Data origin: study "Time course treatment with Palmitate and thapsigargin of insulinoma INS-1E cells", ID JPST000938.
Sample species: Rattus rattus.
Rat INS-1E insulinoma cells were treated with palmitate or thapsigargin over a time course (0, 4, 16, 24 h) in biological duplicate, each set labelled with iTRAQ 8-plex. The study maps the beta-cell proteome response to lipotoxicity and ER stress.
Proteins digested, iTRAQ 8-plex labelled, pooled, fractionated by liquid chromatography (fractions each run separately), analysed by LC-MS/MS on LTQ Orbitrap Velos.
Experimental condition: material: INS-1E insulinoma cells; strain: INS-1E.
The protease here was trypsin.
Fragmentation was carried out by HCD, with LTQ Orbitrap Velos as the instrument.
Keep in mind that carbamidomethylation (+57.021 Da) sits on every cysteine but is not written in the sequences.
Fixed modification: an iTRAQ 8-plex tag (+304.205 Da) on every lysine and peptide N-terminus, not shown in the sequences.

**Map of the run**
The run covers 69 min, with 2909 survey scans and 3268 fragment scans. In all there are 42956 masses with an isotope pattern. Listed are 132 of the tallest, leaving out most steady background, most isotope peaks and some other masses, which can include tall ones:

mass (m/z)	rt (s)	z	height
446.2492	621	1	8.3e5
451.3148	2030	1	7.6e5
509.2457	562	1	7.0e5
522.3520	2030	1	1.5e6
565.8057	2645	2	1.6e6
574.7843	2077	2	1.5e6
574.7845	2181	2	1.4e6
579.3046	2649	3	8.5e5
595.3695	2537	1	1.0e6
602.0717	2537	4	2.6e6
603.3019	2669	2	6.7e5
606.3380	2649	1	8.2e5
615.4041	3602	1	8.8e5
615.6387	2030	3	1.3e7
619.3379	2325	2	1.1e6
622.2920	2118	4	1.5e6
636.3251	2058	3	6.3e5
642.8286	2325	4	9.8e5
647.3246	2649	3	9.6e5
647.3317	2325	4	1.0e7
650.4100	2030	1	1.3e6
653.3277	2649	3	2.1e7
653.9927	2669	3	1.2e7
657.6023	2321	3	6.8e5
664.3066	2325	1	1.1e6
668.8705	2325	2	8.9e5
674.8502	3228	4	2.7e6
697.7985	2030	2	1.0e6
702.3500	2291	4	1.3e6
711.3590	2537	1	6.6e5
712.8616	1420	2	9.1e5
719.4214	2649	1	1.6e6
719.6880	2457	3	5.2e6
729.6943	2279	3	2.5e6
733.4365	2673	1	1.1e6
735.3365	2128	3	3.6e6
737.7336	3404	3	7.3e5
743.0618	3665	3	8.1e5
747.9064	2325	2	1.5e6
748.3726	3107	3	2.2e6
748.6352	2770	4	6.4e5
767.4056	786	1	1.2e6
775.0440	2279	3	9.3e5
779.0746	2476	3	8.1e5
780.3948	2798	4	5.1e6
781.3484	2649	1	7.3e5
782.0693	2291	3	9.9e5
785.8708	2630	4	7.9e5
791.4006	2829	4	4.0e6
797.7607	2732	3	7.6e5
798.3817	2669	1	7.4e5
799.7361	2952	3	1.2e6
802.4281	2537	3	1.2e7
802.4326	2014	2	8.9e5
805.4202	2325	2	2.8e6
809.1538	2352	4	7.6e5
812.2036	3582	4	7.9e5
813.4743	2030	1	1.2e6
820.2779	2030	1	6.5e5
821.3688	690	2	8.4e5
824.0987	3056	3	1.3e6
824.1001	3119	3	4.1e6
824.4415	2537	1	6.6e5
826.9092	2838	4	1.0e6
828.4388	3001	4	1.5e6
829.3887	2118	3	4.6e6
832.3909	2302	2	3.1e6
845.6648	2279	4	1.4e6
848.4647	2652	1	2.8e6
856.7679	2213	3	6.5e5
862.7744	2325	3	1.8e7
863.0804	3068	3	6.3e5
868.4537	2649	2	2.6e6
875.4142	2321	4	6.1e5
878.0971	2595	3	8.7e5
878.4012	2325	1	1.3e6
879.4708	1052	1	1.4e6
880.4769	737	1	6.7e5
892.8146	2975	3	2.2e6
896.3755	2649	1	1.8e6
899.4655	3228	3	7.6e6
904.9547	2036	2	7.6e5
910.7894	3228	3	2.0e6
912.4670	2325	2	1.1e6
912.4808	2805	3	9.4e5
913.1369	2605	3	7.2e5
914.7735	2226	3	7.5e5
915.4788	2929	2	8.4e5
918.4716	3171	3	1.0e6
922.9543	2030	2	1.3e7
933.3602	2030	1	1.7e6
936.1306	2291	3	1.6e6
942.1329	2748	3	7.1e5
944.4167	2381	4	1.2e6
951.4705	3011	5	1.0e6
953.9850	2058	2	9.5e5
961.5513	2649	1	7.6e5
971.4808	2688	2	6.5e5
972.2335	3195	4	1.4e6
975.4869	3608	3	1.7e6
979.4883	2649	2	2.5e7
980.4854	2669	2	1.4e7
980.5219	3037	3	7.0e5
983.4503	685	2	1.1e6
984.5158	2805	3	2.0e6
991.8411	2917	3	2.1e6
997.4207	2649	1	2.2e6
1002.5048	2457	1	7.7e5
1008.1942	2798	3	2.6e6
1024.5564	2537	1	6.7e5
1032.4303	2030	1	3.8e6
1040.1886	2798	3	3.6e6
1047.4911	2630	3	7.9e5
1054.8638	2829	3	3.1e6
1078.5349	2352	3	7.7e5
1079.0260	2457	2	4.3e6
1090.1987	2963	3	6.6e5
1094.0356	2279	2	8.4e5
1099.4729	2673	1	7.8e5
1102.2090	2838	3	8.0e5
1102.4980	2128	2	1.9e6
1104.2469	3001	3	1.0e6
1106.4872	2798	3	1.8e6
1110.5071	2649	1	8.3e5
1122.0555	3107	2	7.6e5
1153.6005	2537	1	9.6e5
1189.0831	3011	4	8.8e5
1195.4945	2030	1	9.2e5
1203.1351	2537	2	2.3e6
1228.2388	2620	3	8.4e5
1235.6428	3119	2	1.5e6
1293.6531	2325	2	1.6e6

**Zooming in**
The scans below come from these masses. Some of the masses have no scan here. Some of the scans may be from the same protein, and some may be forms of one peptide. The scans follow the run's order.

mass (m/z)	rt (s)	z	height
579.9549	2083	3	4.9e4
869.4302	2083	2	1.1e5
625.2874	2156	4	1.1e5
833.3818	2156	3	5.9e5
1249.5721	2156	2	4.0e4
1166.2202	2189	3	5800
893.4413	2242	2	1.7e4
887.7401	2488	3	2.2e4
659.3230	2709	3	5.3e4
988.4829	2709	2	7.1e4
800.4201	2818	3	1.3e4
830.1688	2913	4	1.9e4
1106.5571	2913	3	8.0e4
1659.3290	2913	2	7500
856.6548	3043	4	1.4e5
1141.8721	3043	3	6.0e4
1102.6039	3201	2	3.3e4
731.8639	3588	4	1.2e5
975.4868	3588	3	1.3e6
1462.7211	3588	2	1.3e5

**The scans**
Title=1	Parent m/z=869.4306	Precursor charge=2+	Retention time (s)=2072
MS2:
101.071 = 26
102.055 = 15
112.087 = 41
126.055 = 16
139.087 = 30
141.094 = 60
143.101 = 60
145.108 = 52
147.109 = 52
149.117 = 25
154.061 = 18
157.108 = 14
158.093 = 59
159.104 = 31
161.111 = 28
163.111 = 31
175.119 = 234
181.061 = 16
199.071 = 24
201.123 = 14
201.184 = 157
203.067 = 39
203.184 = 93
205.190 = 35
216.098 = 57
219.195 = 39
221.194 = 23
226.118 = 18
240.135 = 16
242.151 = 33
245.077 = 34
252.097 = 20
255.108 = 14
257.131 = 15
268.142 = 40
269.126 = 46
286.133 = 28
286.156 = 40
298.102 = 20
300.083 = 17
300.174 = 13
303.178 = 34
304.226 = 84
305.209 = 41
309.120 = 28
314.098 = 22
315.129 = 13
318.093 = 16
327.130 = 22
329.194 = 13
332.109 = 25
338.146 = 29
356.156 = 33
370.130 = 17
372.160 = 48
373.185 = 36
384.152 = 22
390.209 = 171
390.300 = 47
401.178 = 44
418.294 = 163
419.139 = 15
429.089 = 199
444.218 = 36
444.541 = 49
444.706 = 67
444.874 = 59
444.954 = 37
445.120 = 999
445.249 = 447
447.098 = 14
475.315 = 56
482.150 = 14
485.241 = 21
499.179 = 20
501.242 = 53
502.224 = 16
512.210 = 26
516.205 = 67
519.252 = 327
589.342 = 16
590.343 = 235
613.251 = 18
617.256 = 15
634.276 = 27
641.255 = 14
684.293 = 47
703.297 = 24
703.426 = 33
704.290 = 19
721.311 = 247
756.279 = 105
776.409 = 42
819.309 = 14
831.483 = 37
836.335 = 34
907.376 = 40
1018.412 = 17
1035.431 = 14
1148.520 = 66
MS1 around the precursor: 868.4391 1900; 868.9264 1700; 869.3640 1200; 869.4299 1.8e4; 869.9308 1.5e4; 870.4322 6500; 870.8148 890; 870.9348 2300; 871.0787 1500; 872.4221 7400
Best match: LGDLQADSDESQR
Confidence: very strong, 99%
Protein: Unconventional myosin-XVIIIa (Myo18a, D3ZFD0, Rattus norvegicus)
Fragment ions:
immonium Q 101.071
immonium E 102.055
immonium R-NH3 112.087
y1-H2O 157.108
y1-NH3 158.093
y1 175.119
y2-NH3 286.156
DSD-H2O internal 300.083
y2 303.178
cleaved tag 305.209
SDE-H2O internal 314.098
QAD internal 315.129
DSD internal 318.093
SDE internal 332.109
y3-NH3 373.185
y3 390.209
a1 390.300
b1 418.294
SDES internal 419.139
b2 475.315
y4-H2O 501.242
y4-NH3 502.224
y4 519.252
b3 590.343
y5-NH3 617.256
y5 634.276
y6-H2O 703.297
b4 703.426
y6-NH3 704.290
y6 721.311
y7-NH3 819.309
b5 831.483
y7 836.335
y8 907.376
y9-NH3 1018.412
y9 1035.431
y10 1148.520

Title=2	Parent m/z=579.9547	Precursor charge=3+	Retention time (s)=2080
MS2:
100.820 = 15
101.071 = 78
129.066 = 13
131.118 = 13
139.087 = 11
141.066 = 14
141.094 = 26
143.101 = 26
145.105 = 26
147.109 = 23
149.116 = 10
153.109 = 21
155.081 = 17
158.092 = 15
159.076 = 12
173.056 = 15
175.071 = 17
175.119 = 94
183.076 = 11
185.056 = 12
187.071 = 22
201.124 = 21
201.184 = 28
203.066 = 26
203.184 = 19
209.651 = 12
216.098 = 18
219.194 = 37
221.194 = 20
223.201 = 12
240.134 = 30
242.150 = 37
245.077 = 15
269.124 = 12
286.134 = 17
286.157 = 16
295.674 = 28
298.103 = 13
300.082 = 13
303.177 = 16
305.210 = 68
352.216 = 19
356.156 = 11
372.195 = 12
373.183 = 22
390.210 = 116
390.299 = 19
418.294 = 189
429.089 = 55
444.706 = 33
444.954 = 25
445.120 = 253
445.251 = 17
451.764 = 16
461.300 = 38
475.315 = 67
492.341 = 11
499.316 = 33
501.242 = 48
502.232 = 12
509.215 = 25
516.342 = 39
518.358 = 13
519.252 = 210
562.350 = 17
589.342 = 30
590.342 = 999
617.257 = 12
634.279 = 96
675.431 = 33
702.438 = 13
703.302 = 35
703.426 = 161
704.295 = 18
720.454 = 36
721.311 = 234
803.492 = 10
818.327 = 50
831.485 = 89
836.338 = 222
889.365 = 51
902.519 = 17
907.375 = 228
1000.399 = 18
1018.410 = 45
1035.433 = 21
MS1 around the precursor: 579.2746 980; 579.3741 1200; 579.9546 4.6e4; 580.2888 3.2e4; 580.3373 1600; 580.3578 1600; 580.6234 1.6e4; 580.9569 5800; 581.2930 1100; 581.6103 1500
Same neutral mass as scan 1, in a different charge state and at about the same time. Shared peaks include that scan's y2, y3, y4, y5, y6, y7, y8 and y9.
Best match: LGDLQADSDESQR
Confidence: very strong, 99%
Protein: Unconventional myosin-XVIIIa (Myo18a, D3ZFD0, Rattus norvegicus)
Fragment ions:
immonium Q 101.071
y1-NH3 158.092
AD-CO internal 159.076
GD internal 173.056
DS-CO internal 175.071
y1 175.119
DS-H2O internal 185.056
AD internal 187.071
DS internal 203.066
SQ internal 216.098
LQ internal 242.150
DE internal 245.077
GDL internal 286.134
y2 303.177
cleaved tag 305.210
y3-H2O 372.195
y3-NH3 373.183
y3 390.210
a1 390.299
b1 418.294
b2 475.315
y4-H2O 501.242
y9-H2O^2 509.215
y4 519.252
a3 562.350
b3 590.342
y5-NH3 617.257
y5 634.279
a4 675.431
y6-H2O 703.302
b4 703.426
y6-H2O 13C 704.295
y6 721.311
a5 803.492
y7-H2O 818.327
b5 831.485
y7 836.338
y8-H2O 889.365
b6 902.519
y8 907.375
y9-NH3 1018.410
y9 1035.433

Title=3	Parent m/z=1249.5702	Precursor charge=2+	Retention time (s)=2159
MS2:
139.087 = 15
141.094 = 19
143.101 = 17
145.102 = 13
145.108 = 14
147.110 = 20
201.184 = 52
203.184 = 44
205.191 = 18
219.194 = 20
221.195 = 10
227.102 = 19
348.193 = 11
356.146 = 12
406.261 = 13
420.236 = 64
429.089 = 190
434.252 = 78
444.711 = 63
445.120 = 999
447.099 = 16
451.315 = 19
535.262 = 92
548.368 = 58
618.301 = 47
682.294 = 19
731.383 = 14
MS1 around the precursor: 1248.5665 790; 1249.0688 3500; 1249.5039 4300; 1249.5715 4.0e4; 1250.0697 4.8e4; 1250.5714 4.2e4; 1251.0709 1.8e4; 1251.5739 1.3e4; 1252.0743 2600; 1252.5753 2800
Best match: DDM[Oxidation]IFEDCGSM[Oxidation]PSEPK
Confidence: strong, 90%
Protein: Sodium/potassium-transporting ATPase subunit beta-1 (Atp1b1, P07340, Rattus norvegicus)
Fragment ions:
b1 420.236
y1 451.315
b2 535.262
y2 548.368
b3-CH4SO 618.301
b3 682.294
b4-CH4SO 731.383

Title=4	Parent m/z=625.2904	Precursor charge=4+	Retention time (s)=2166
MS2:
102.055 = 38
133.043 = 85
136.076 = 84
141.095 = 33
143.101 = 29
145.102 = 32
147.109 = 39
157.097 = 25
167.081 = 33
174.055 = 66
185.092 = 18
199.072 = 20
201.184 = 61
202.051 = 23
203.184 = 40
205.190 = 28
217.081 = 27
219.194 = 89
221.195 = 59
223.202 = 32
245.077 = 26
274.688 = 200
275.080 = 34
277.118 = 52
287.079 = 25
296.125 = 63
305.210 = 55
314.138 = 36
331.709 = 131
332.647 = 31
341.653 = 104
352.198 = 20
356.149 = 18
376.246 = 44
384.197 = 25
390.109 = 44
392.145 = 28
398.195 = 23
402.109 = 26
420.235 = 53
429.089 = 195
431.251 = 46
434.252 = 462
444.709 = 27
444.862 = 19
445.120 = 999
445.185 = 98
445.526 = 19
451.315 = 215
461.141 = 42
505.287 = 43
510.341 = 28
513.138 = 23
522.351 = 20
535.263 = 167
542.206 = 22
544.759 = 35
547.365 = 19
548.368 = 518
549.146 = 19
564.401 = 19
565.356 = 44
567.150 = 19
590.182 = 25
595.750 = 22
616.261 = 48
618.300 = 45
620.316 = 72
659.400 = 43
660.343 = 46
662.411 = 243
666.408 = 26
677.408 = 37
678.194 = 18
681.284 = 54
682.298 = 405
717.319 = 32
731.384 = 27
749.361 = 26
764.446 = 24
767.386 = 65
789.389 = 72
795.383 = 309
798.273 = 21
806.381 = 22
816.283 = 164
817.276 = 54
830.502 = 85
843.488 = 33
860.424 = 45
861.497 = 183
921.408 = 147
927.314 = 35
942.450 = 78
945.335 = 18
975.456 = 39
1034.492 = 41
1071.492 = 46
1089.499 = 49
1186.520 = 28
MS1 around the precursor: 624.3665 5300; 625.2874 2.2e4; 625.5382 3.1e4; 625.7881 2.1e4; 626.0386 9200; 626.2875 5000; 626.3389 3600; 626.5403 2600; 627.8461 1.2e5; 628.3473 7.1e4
Same neutral mass as scan 3, at another charge and at about the same time. Recurring here: that scan's b1, b2, b3, y1 and y2.
Best match: DDM[Oxidation]IFEDCGSM[Oxidation]PSEPK
Confidence: very strong, 99%
Protein: Sodium/potassium-transporting ATPase subunit beta-1 (Atp1b1, P07340, Rattus norvegicus)
Fragment ions:
immonium E 102.055
immonium C(cam) 133.043
y2^2 274.688
PSE-H2O internal 296.125
cleaved tag 305.210
PSE internal 314.138
FED internal 392.145
b1 420.235
y5^2 431.251
y1 451.315
b2 535.263
y2 548.368
b3-CH4SO 618.300
y3-H2O 659.400
y3 677.408
b3 682.298
b4-CH4SO 731.384
y4 764.446
a4 767.386
b4 795.383
y5-H2O 843.488
y5 861.497
b5 942.450
b6 1071.492
b7 1186.520

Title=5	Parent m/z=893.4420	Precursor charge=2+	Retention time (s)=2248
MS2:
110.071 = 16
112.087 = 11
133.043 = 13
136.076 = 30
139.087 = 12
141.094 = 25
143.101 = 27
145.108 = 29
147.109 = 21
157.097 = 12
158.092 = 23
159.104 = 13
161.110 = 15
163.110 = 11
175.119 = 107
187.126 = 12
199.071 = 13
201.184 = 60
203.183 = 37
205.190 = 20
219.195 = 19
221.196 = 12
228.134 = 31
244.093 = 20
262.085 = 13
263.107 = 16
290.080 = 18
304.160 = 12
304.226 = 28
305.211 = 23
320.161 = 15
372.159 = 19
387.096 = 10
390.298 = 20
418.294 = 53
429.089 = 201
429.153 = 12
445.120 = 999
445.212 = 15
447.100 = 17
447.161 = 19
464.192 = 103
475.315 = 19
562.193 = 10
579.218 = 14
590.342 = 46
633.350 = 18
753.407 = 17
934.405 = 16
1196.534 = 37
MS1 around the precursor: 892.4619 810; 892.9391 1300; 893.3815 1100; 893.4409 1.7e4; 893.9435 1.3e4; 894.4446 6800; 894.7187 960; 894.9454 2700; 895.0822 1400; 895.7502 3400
Best match: none found

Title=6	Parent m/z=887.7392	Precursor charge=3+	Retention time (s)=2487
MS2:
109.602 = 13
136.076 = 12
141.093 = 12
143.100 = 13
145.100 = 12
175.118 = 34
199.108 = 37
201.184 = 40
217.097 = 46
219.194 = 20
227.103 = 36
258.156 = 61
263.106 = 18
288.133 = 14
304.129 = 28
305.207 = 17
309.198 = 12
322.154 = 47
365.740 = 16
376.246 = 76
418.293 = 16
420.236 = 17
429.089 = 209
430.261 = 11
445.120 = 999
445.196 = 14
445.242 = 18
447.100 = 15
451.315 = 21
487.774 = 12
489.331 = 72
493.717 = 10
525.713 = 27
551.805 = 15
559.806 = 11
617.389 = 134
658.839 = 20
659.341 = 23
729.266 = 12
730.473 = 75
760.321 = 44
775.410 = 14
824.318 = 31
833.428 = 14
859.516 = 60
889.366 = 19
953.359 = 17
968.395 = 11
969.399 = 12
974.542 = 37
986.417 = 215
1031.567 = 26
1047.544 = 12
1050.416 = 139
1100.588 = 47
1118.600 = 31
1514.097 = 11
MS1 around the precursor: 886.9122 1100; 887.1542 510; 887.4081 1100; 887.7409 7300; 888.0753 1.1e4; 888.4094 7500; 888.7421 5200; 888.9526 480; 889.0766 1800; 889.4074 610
Best match: ALQLEDGSFCAVPEGSENDM[Dioxidation]R
Confidence: very weak, 35%
Protein: Geranylgeranyl transferase type-1 subunit beta (Pggt1b, P53610, Rattus norvegicus), if the peptide is right
Fragment ions:
y1 175.118
cleaved tag 305.207
b1 376.246
b2 489.331
b3 617.389
b4 730.473
b5 859.516
b6 974.542
b7 1031.567
b8-H2O 1100.588
b8 1118.600

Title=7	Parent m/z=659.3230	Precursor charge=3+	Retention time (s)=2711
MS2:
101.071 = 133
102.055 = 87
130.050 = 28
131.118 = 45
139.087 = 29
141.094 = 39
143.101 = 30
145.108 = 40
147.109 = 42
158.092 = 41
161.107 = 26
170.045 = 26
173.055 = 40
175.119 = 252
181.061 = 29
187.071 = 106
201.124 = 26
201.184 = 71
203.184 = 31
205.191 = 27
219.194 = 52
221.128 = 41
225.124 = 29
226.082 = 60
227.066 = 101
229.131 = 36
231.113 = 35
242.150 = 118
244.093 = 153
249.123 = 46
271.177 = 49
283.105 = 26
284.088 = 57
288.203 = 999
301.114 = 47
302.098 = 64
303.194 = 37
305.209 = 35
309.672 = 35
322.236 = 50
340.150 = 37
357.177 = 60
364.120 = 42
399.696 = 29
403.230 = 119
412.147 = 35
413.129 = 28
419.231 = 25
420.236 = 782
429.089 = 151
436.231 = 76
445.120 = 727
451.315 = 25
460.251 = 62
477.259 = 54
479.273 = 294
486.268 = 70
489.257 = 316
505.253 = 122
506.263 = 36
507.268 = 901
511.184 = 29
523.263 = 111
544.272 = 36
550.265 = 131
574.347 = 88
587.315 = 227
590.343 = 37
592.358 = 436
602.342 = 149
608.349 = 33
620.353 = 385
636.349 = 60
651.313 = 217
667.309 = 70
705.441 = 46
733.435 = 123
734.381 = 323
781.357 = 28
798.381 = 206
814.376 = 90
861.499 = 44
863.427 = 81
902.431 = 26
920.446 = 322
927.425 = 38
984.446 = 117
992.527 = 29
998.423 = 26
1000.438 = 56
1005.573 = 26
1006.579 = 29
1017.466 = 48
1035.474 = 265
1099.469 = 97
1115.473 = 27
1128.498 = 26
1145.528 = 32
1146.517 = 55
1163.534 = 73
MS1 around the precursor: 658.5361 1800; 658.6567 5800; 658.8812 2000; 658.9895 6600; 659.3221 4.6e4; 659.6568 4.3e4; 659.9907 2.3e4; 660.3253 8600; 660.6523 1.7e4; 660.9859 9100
Best match: DSLLQDGEFTM[Dioxidation]DLR
Confidence: strong, 90%
Protein: Profilin-1 (Pfn1, P62963, Rattus norvegicus)
Fragment ions:
immonium Q 101.071
immonium E 102.055
y1-NH3 158.092
DG internal 173.055
y1 175.119
GE internal 187.071
SL internal 201.124
FT-CO internal 221.128
FT-H2O internal 231.113
LQ internal 242.150
QD internal 244.093
FT internal 249.123
y2-NH3 271.177
DGE-H2O internal 284.088
y2 288.203
QDG internal 301.114
DGE internal 302.098
cleaved tag 305.209
LQD internal 357.177
y3 403.230
FTM[Dioxidation] internal 412.147
b1 420.236
a2 479.273
b2-H2O 489.257
b2 507.268
a3 592.358
b3-H2O 602.342
b3 620.353
y5 667.309
a4 705.441
b4 733.435
y6 814.376
b5 861.499
y8 1000.438
y9 1115.473

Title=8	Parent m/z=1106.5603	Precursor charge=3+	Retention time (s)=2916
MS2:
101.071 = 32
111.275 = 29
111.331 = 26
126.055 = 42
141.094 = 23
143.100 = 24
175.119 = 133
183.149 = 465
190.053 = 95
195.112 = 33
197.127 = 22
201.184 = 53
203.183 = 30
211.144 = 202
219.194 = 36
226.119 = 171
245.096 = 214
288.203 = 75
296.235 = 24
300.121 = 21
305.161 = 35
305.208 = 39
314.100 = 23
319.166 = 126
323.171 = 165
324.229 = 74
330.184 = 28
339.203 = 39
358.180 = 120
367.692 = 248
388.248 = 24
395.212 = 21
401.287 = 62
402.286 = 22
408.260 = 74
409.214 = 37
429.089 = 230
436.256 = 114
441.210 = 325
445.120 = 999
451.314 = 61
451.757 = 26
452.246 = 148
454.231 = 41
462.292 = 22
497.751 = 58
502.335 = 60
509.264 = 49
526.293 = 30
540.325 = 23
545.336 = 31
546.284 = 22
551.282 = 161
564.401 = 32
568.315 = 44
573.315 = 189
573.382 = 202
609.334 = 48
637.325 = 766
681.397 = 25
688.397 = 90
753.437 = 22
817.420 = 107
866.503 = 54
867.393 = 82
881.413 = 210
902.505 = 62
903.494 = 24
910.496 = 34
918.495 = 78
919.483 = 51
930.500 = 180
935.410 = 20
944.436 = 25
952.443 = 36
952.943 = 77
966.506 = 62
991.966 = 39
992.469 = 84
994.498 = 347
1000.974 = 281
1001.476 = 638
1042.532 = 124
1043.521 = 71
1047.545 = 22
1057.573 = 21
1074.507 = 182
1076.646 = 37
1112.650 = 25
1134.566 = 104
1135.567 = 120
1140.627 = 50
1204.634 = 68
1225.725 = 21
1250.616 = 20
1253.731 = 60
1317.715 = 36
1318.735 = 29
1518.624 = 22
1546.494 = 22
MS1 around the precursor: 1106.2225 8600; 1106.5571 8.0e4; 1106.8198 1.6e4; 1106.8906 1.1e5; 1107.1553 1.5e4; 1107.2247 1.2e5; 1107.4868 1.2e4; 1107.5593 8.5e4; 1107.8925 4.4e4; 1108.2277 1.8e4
Best match: M[Oxidation]GQPM[Oxidation]LPILPPQLDSNDSETEDATLLR
Confidence: very strong, 99%
Protein: peptidylprolyl isomerase (Fkbp15, A0A8I6A7U0, Rattus norvegicus)
Fragment ions:
immonium Q 101.071
y1 175.119
y2 288.203
cleaved tag 305.208
PPQ internal 323.171
LPI internal 324.229
PQL internal 339.203
PM[Oxidation]L internal 358.180
y3 401.287
y3 13C 402.286
LPPQ internal 436.256
b1 452.246
PQLD internal 454.231
y4 502.335
b2 509.264
PPQLD internal 551.282
PM[Oxidation]LPI internal 568.315
a3 609.334
b3 637.325
PM[Oxidation]LPIL internal 681.397
y6 688.397
b5-CH4SO 817.420
b5 881.413
y8 918.495
y8 13C 919.483
b6-CH4SO 930.500
y17^2 952.443
y17^2 13C 952.943
a6 966.506
y18-H2O^2 991.966
y18-NH3^2 992.469
b6 994.498
y18^2 1000.974
y18^2 13C 1001.476
y9 1047.545
b7-NH3 1074.507
y10 1134.566
y10 13C 1135.567
b8-CH4SO 1140.627
b8 1204.634
b9-CH4SO 1253.731
b9 1317.715
b9 13C 1318.735

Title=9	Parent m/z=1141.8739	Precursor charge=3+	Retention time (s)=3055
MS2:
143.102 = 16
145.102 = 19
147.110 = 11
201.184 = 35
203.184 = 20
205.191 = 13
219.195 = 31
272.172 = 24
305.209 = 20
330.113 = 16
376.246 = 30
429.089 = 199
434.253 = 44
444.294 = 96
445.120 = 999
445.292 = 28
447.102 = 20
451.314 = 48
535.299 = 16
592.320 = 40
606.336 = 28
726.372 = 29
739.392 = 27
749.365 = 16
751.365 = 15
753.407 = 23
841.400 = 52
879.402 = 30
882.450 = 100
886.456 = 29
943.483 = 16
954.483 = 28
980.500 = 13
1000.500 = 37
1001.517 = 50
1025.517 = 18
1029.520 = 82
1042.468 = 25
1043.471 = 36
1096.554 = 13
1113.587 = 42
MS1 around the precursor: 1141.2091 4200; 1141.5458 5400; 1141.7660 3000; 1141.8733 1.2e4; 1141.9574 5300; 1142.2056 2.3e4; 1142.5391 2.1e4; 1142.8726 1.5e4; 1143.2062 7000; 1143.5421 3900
Best match: ATDFFGGIFM[Oxidation]NNTTDVEM[Oxidation]AAIDCDK
Confidence: very strong, 99%
Protein: SEC24 homolog D, COPII coat complex component (ENSRNOG00000070921, A0A8I6AII2, Rattus norvegicus)
Fragment ions:
cleaved tag 305.209
b1 376.246
y1 451.314
b3 592.320
y3 726.372
b4 739.392
y4 841.400
b5 886.456
b6 943.483
y5 954.483
b7 1000.500
y6 1025.517
y7 1096.554
b8 1113.587

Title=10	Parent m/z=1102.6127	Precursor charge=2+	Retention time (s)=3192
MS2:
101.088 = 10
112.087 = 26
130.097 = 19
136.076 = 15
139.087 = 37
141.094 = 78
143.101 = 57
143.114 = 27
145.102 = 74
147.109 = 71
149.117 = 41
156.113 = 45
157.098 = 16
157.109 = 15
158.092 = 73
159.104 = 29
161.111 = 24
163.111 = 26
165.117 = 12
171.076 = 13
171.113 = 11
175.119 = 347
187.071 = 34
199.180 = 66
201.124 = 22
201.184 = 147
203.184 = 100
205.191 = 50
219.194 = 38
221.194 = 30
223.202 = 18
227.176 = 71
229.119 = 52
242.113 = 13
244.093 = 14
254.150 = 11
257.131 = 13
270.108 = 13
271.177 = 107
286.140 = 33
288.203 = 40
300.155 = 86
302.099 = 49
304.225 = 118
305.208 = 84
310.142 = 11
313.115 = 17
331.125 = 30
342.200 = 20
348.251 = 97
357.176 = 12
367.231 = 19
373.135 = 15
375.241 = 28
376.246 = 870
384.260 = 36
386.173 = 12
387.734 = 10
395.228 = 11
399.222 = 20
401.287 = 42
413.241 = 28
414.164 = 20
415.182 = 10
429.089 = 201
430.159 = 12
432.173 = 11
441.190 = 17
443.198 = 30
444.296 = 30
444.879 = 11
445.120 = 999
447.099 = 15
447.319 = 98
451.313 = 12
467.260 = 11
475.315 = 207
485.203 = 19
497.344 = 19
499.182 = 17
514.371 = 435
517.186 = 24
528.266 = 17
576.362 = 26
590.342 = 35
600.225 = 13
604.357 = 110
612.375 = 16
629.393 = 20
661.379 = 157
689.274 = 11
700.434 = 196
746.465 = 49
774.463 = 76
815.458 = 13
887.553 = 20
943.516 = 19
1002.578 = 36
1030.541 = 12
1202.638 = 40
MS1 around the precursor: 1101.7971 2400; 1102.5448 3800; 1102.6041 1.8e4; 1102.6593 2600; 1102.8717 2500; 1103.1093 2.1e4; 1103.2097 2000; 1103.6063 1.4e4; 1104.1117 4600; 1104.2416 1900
Best match: AVEGLLDATSGADADLLLR
Confidence: strong, 90%
Protein: CCR4-NOT transcription complex, subunit 1 (Cnot1, G3V7M0, Rattus norvegicus)
Fragment ions:
immonium R-NH3 112.087
GL-CO internal 143.114
y1-H2O 157.109
y1-NH3 158.092
GL internal 171.113
y1 175.119
EG internal 187.071
LL-CO internal 199.180
VE-CO internal 201.124
LL internal 227.176
VE internal 229.119
GAD internal 244.093
y2-NH3 271.177
VEG internal 286.140
y2 288.203
EGL internal 300.155
DAD internal 302.099
cleaved tag 305.208
SGAD internal 331.125
LLD internal 342.200
a1 348.251
ADAD internal 373.135
b1 376.246
y3-NH3 384.260
VEGL internal 399.222
y3 401.287
EGLL internal 413.241
DADL internal 415.182
a2 447.319
b2 475.315
y4-NH3 497.344
y4 514.371
a3 576.362
b3 604.357
y5-NH3 612.375
y5 629.393
b4 661.379
y6 700.434
a5 746.465
b5 774.463
y7 815.458
b6 887.553
y9 943.516
b7 1002.578
y10 1030.541
y12 1202.638

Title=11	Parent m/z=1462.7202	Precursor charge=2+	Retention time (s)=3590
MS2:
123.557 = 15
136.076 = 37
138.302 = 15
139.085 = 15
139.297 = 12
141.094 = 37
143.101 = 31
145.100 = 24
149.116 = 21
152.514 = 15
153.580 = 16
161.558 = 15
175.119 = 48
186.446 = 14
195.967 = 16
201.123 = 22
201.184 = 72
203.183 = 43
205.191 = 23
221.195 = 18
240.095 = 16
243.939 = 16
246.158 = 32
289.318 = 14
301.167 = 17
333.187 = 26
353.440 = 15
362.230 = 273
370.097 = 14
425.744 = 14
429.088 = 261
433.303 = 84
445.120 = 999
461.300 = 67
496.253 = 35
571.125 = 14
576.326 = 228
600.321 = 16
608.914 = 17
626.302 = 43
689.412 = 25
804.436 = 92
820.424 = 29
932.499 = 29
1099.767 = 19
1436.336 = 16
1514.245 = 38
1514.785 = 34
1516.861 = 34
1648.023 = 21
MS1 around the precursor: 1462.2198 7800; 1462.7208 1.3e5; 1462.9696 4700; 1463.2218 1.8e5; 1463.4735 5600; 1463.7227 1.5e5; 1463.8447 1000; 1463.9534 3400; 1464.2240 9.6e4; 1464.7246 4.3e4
Best match: GVDLDQLLDM[Oxidation]SYEQLM[Oxidation]QLYSAR
Confidence: strong, 90%
Protein: Small ribosomal subunit protein uS19 (Rps15, P62845, Rattus norvegicus)
Fragment ions:
immonium Y 136.076
y1 175.119
y2 246.158
y3 333.187
b1 362.230
a2 433.303
b2 461.300
y4 496.253
b3 576.326
b4 689.412
b5 804.436
y7-CH4SO 820.424
b6 932.499

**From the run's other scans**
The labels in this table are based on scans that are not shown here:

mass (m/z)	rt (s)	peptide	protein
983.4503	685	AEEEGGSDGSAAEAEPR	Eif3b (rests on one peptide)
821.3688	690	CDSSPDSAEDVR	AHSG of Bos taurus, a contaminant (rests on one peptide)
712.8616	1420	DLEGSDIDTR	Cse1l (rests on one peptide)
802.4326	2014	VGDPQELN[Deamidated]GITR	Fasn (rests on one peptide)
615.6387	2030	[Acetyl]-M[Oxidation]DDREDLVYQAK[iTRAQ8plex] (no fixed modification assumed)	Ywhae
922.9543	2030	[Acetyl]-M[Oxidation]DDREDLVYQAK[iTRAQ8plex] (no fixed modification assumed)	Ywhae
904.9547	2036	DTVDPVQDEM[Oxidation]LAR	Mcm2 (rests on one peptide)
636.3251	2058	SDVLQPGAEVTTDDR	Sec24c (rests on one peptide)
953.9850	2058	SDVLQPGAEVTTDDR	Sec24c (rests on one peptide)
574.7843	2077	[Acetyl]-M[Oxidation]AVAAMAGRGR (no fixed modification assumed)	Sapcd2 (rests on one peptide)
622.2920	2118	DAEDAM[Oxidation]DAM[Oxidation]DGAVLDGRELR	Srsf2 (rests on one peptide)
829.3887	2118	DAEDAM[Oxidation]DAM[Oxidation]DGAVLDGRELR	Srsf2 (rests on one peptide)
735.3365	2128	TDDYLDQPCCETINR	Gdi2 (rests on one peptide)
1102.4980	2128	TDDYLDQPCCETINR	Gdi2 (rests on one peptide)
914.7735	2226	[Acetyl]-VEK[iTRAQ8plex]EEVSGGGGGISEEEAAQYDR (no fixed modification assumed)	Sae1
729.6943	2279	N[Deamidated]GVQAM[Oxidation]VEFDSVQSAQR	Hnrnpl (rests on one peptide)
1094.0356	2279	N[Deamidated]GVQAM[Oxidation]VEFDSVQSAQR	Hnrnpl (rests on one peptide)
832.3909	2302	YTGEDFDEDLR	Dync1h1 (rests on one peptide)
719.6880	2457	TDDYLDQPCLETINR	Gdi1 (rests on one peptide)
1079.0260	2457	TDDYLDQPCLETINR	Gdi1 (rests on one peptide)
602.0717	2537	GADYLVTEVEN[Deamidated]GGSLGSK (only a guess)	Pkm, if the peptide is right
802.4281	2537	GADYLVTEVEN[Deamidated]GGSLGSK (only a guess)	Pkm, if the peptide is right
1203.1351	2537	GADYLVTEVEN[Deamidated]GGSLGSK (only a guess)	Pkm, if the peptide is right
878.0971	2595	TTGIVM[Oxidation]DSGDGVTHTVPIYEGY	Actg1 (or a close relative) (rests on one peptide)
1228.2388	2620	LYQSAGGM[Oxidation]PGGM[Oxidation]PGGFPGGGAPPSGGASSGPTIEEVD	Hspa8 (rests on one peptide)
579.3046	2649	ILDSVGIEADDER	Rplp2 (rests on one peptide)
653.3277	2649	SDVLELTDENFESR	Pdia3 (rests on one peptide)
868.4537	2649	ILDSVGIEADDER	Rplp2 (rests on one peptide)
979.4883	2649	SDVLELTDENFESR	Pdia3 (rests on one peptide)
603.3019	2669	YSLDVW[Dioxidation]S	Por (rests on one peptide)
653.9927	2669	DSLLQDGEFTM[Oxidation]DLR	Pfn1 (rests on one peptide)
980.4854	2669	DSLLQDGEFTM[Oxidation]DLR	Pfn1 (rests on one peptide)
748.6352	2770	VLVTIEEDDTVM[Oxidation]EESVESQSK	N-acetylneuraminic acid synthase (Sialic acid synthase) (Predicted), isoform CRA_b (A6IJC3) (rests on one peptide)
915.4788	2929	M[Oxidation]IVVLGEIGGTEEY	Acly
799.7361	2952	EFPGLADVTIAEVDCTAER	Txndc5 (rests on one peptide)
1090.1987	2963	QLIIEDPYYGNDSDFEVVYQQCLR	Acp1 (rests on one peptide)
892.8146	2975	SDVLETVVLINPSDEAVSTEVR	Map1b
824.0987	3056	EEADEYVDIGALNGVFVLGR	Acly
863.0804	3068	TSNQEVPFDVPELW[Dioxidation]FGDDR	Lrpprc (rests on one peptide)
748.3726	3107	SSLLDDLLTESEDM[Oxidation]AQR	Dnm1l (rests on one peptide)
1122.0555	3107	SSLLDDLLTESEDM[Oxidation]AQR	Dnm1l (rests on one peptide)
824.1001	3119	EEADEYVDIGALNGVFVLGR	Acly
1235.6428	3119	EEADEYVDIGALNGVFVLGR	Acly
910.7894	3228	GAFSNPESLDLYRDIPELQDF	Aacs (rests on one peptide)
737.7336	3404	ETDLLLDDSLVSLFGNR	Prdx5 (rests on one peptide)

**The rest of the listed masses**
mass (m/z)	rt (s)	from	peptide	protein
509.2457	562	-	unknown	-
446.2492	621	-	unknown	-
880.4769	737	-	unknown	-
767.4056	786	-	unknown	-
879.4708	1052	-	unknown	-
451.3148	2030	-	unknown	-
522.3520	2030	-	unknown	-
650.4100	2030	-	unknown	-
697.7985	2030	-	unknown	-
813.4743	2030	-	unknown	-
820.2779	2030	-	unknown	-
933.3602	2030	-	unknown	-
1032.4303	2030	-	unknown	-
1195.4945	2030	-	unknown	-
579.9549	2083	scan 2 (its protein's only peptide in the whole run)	LGDLQADSDESQR	Myo18a (rests on one peptide)
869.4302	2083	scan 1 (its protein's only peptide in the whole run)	LGDLQADSDESQR	Myo18a (rests on one peptide)
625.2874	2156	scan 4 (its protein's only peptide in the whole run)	DDM[Oxidation]IFEDCGSM[Oxidation]PSEPK	Atp1b1 (rests on one peptide)
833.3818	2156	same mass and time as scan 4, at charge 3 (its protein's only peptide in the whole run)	DDM[Oxidation]IFEDCGSM[Oxidation]PSEPK	Atp1b1 (rests on one peptide)
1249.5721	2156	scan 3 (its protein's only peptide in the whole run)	DDM[Oxidation]IFEDCGSM[Oxidation]PSEPK	Atp1b1 (rests on one peptide)
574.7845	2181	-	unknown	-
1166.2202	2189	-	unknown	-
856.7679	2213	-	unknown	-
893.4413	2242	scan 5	unknown	-
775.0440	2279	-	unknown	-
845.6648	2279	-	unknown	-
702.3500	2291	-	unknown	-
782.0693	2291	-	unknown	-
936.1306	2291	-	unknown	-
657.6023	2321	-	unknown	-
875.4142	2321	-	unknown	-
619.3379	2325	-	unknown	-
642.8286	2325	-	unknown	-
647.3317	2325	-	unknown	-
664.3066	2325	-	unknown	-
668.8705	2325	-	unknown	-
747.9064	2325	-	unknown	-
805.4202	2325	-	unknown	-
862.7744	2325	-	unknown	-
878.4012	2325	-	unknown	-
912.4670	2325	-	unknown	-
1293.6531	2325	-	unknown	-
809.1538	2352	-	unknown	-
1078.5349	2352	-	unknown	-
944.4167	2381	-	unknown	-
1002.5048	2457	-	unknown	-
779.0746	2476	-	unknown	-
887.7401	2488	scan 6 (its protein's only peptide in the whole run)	ALQLEDGSFCAVPEGSENDM[Dioxidation]R (only a guess)	Pggt1b, if the peptide is right (rests on one peptide)
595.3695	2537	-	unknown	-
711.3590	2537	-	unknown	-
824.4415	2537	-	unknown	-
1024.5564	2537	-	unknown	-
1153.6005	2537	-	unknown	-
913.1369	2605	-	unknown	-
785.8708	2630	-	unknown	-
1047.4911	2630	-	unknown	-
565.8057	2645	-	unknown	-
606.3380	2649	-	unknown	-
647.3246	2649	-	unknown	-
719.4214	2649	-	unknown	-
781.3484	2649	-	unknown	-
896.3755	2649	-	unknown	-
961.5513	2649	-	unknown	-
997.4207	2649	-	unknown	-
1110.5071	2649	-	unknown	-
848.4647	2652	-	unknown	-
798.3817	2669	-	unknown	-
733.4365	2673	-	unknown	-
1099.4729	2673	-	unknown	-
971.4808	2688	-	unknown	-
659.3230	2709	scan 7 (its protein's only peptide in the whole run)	DSLLQDGEFTM[Dioxidation]DLR	Pfn1 (rests on one peptide)
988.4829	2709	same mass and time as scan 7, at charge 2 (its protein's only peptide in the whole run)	DSLLQDGEFTM[Dioxidation]DLR	Pfn1 (rests on one peptide)
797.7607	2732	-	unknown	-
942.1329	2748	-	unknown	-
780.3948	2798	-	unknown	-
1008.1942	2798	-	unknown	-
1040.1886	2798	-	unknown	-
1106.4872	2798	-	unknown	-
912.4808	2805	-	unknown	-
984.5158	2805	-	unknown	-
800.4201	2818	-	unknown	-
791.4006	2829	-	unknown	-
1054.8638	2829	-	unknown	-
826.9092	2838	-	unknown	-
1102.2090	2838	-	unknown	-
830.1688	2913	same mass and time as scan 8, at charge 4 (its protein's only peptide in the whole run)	M[Oxidation]GQPM[Oxidation]LPILPPQLDSNDSETEDATLLR	Fkbp15 (rests on one peptide)
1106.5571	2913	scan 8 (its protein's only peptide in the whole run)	M[Oxidation]GQPM[Oxidation]LPILPPQLDSNDSETEDATLLR	Fkbp15 (rests on one peptide)
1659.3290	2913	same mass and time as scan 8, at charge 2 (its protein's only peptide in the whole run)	M[Oxidation]GQPM[Oxidation]LPILPPQLDSNDSETEDATLLR	Fkbp15 (rests on one peptide)
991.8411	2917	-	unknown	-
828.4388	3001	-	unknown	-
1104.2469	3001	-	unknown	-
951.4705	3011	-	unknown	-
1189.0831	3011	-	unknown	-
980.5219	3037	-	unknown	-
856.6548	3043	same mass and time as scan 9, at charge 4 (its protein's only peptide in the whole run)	ATDFFGGIFM[Oxidation]NNTTDVEM[Oxidation]AAIDCDK	SEC24 homolog D, COPII coat complex component (A0A8I6AII2) (rests on one peptide)
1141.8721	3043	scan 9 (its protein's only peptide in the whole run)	ATDFFGGIFM[Oxidation]NNTTDVEM[Oxidation]AAIDCDK	SEC24 homolog D, COPII coat complex component (A0A8I6AII2) (rests on one peptide)
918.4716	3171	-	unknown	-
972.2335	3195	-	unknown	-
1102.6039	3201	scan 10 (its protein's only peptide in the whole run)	AVEGLLDATSGADADLLLR	Cnot1 (rests on one peptide)
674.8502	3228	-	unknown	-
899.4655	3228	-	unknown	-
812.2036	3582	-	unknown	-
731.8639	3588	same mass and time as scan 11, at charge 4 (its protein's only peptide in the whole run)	GVDLDQLLDM[Oxidation]SYEQLM[Oxidation]QLYSAR	Rps15 (rests on one peptide)
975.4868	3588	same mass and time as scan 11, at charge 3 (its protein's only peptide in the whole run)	GVDLDQLLDM[Oxidation]SYEQLM[Oxidation]QLYSAR	Rps15 (rests on one peptide)
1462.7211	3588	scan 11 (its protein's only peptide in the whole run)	GVDLDQLLDM[Oxidation]SYEQLM[Oxidation]QLYSAR	Rps15 (rests on one peptide)
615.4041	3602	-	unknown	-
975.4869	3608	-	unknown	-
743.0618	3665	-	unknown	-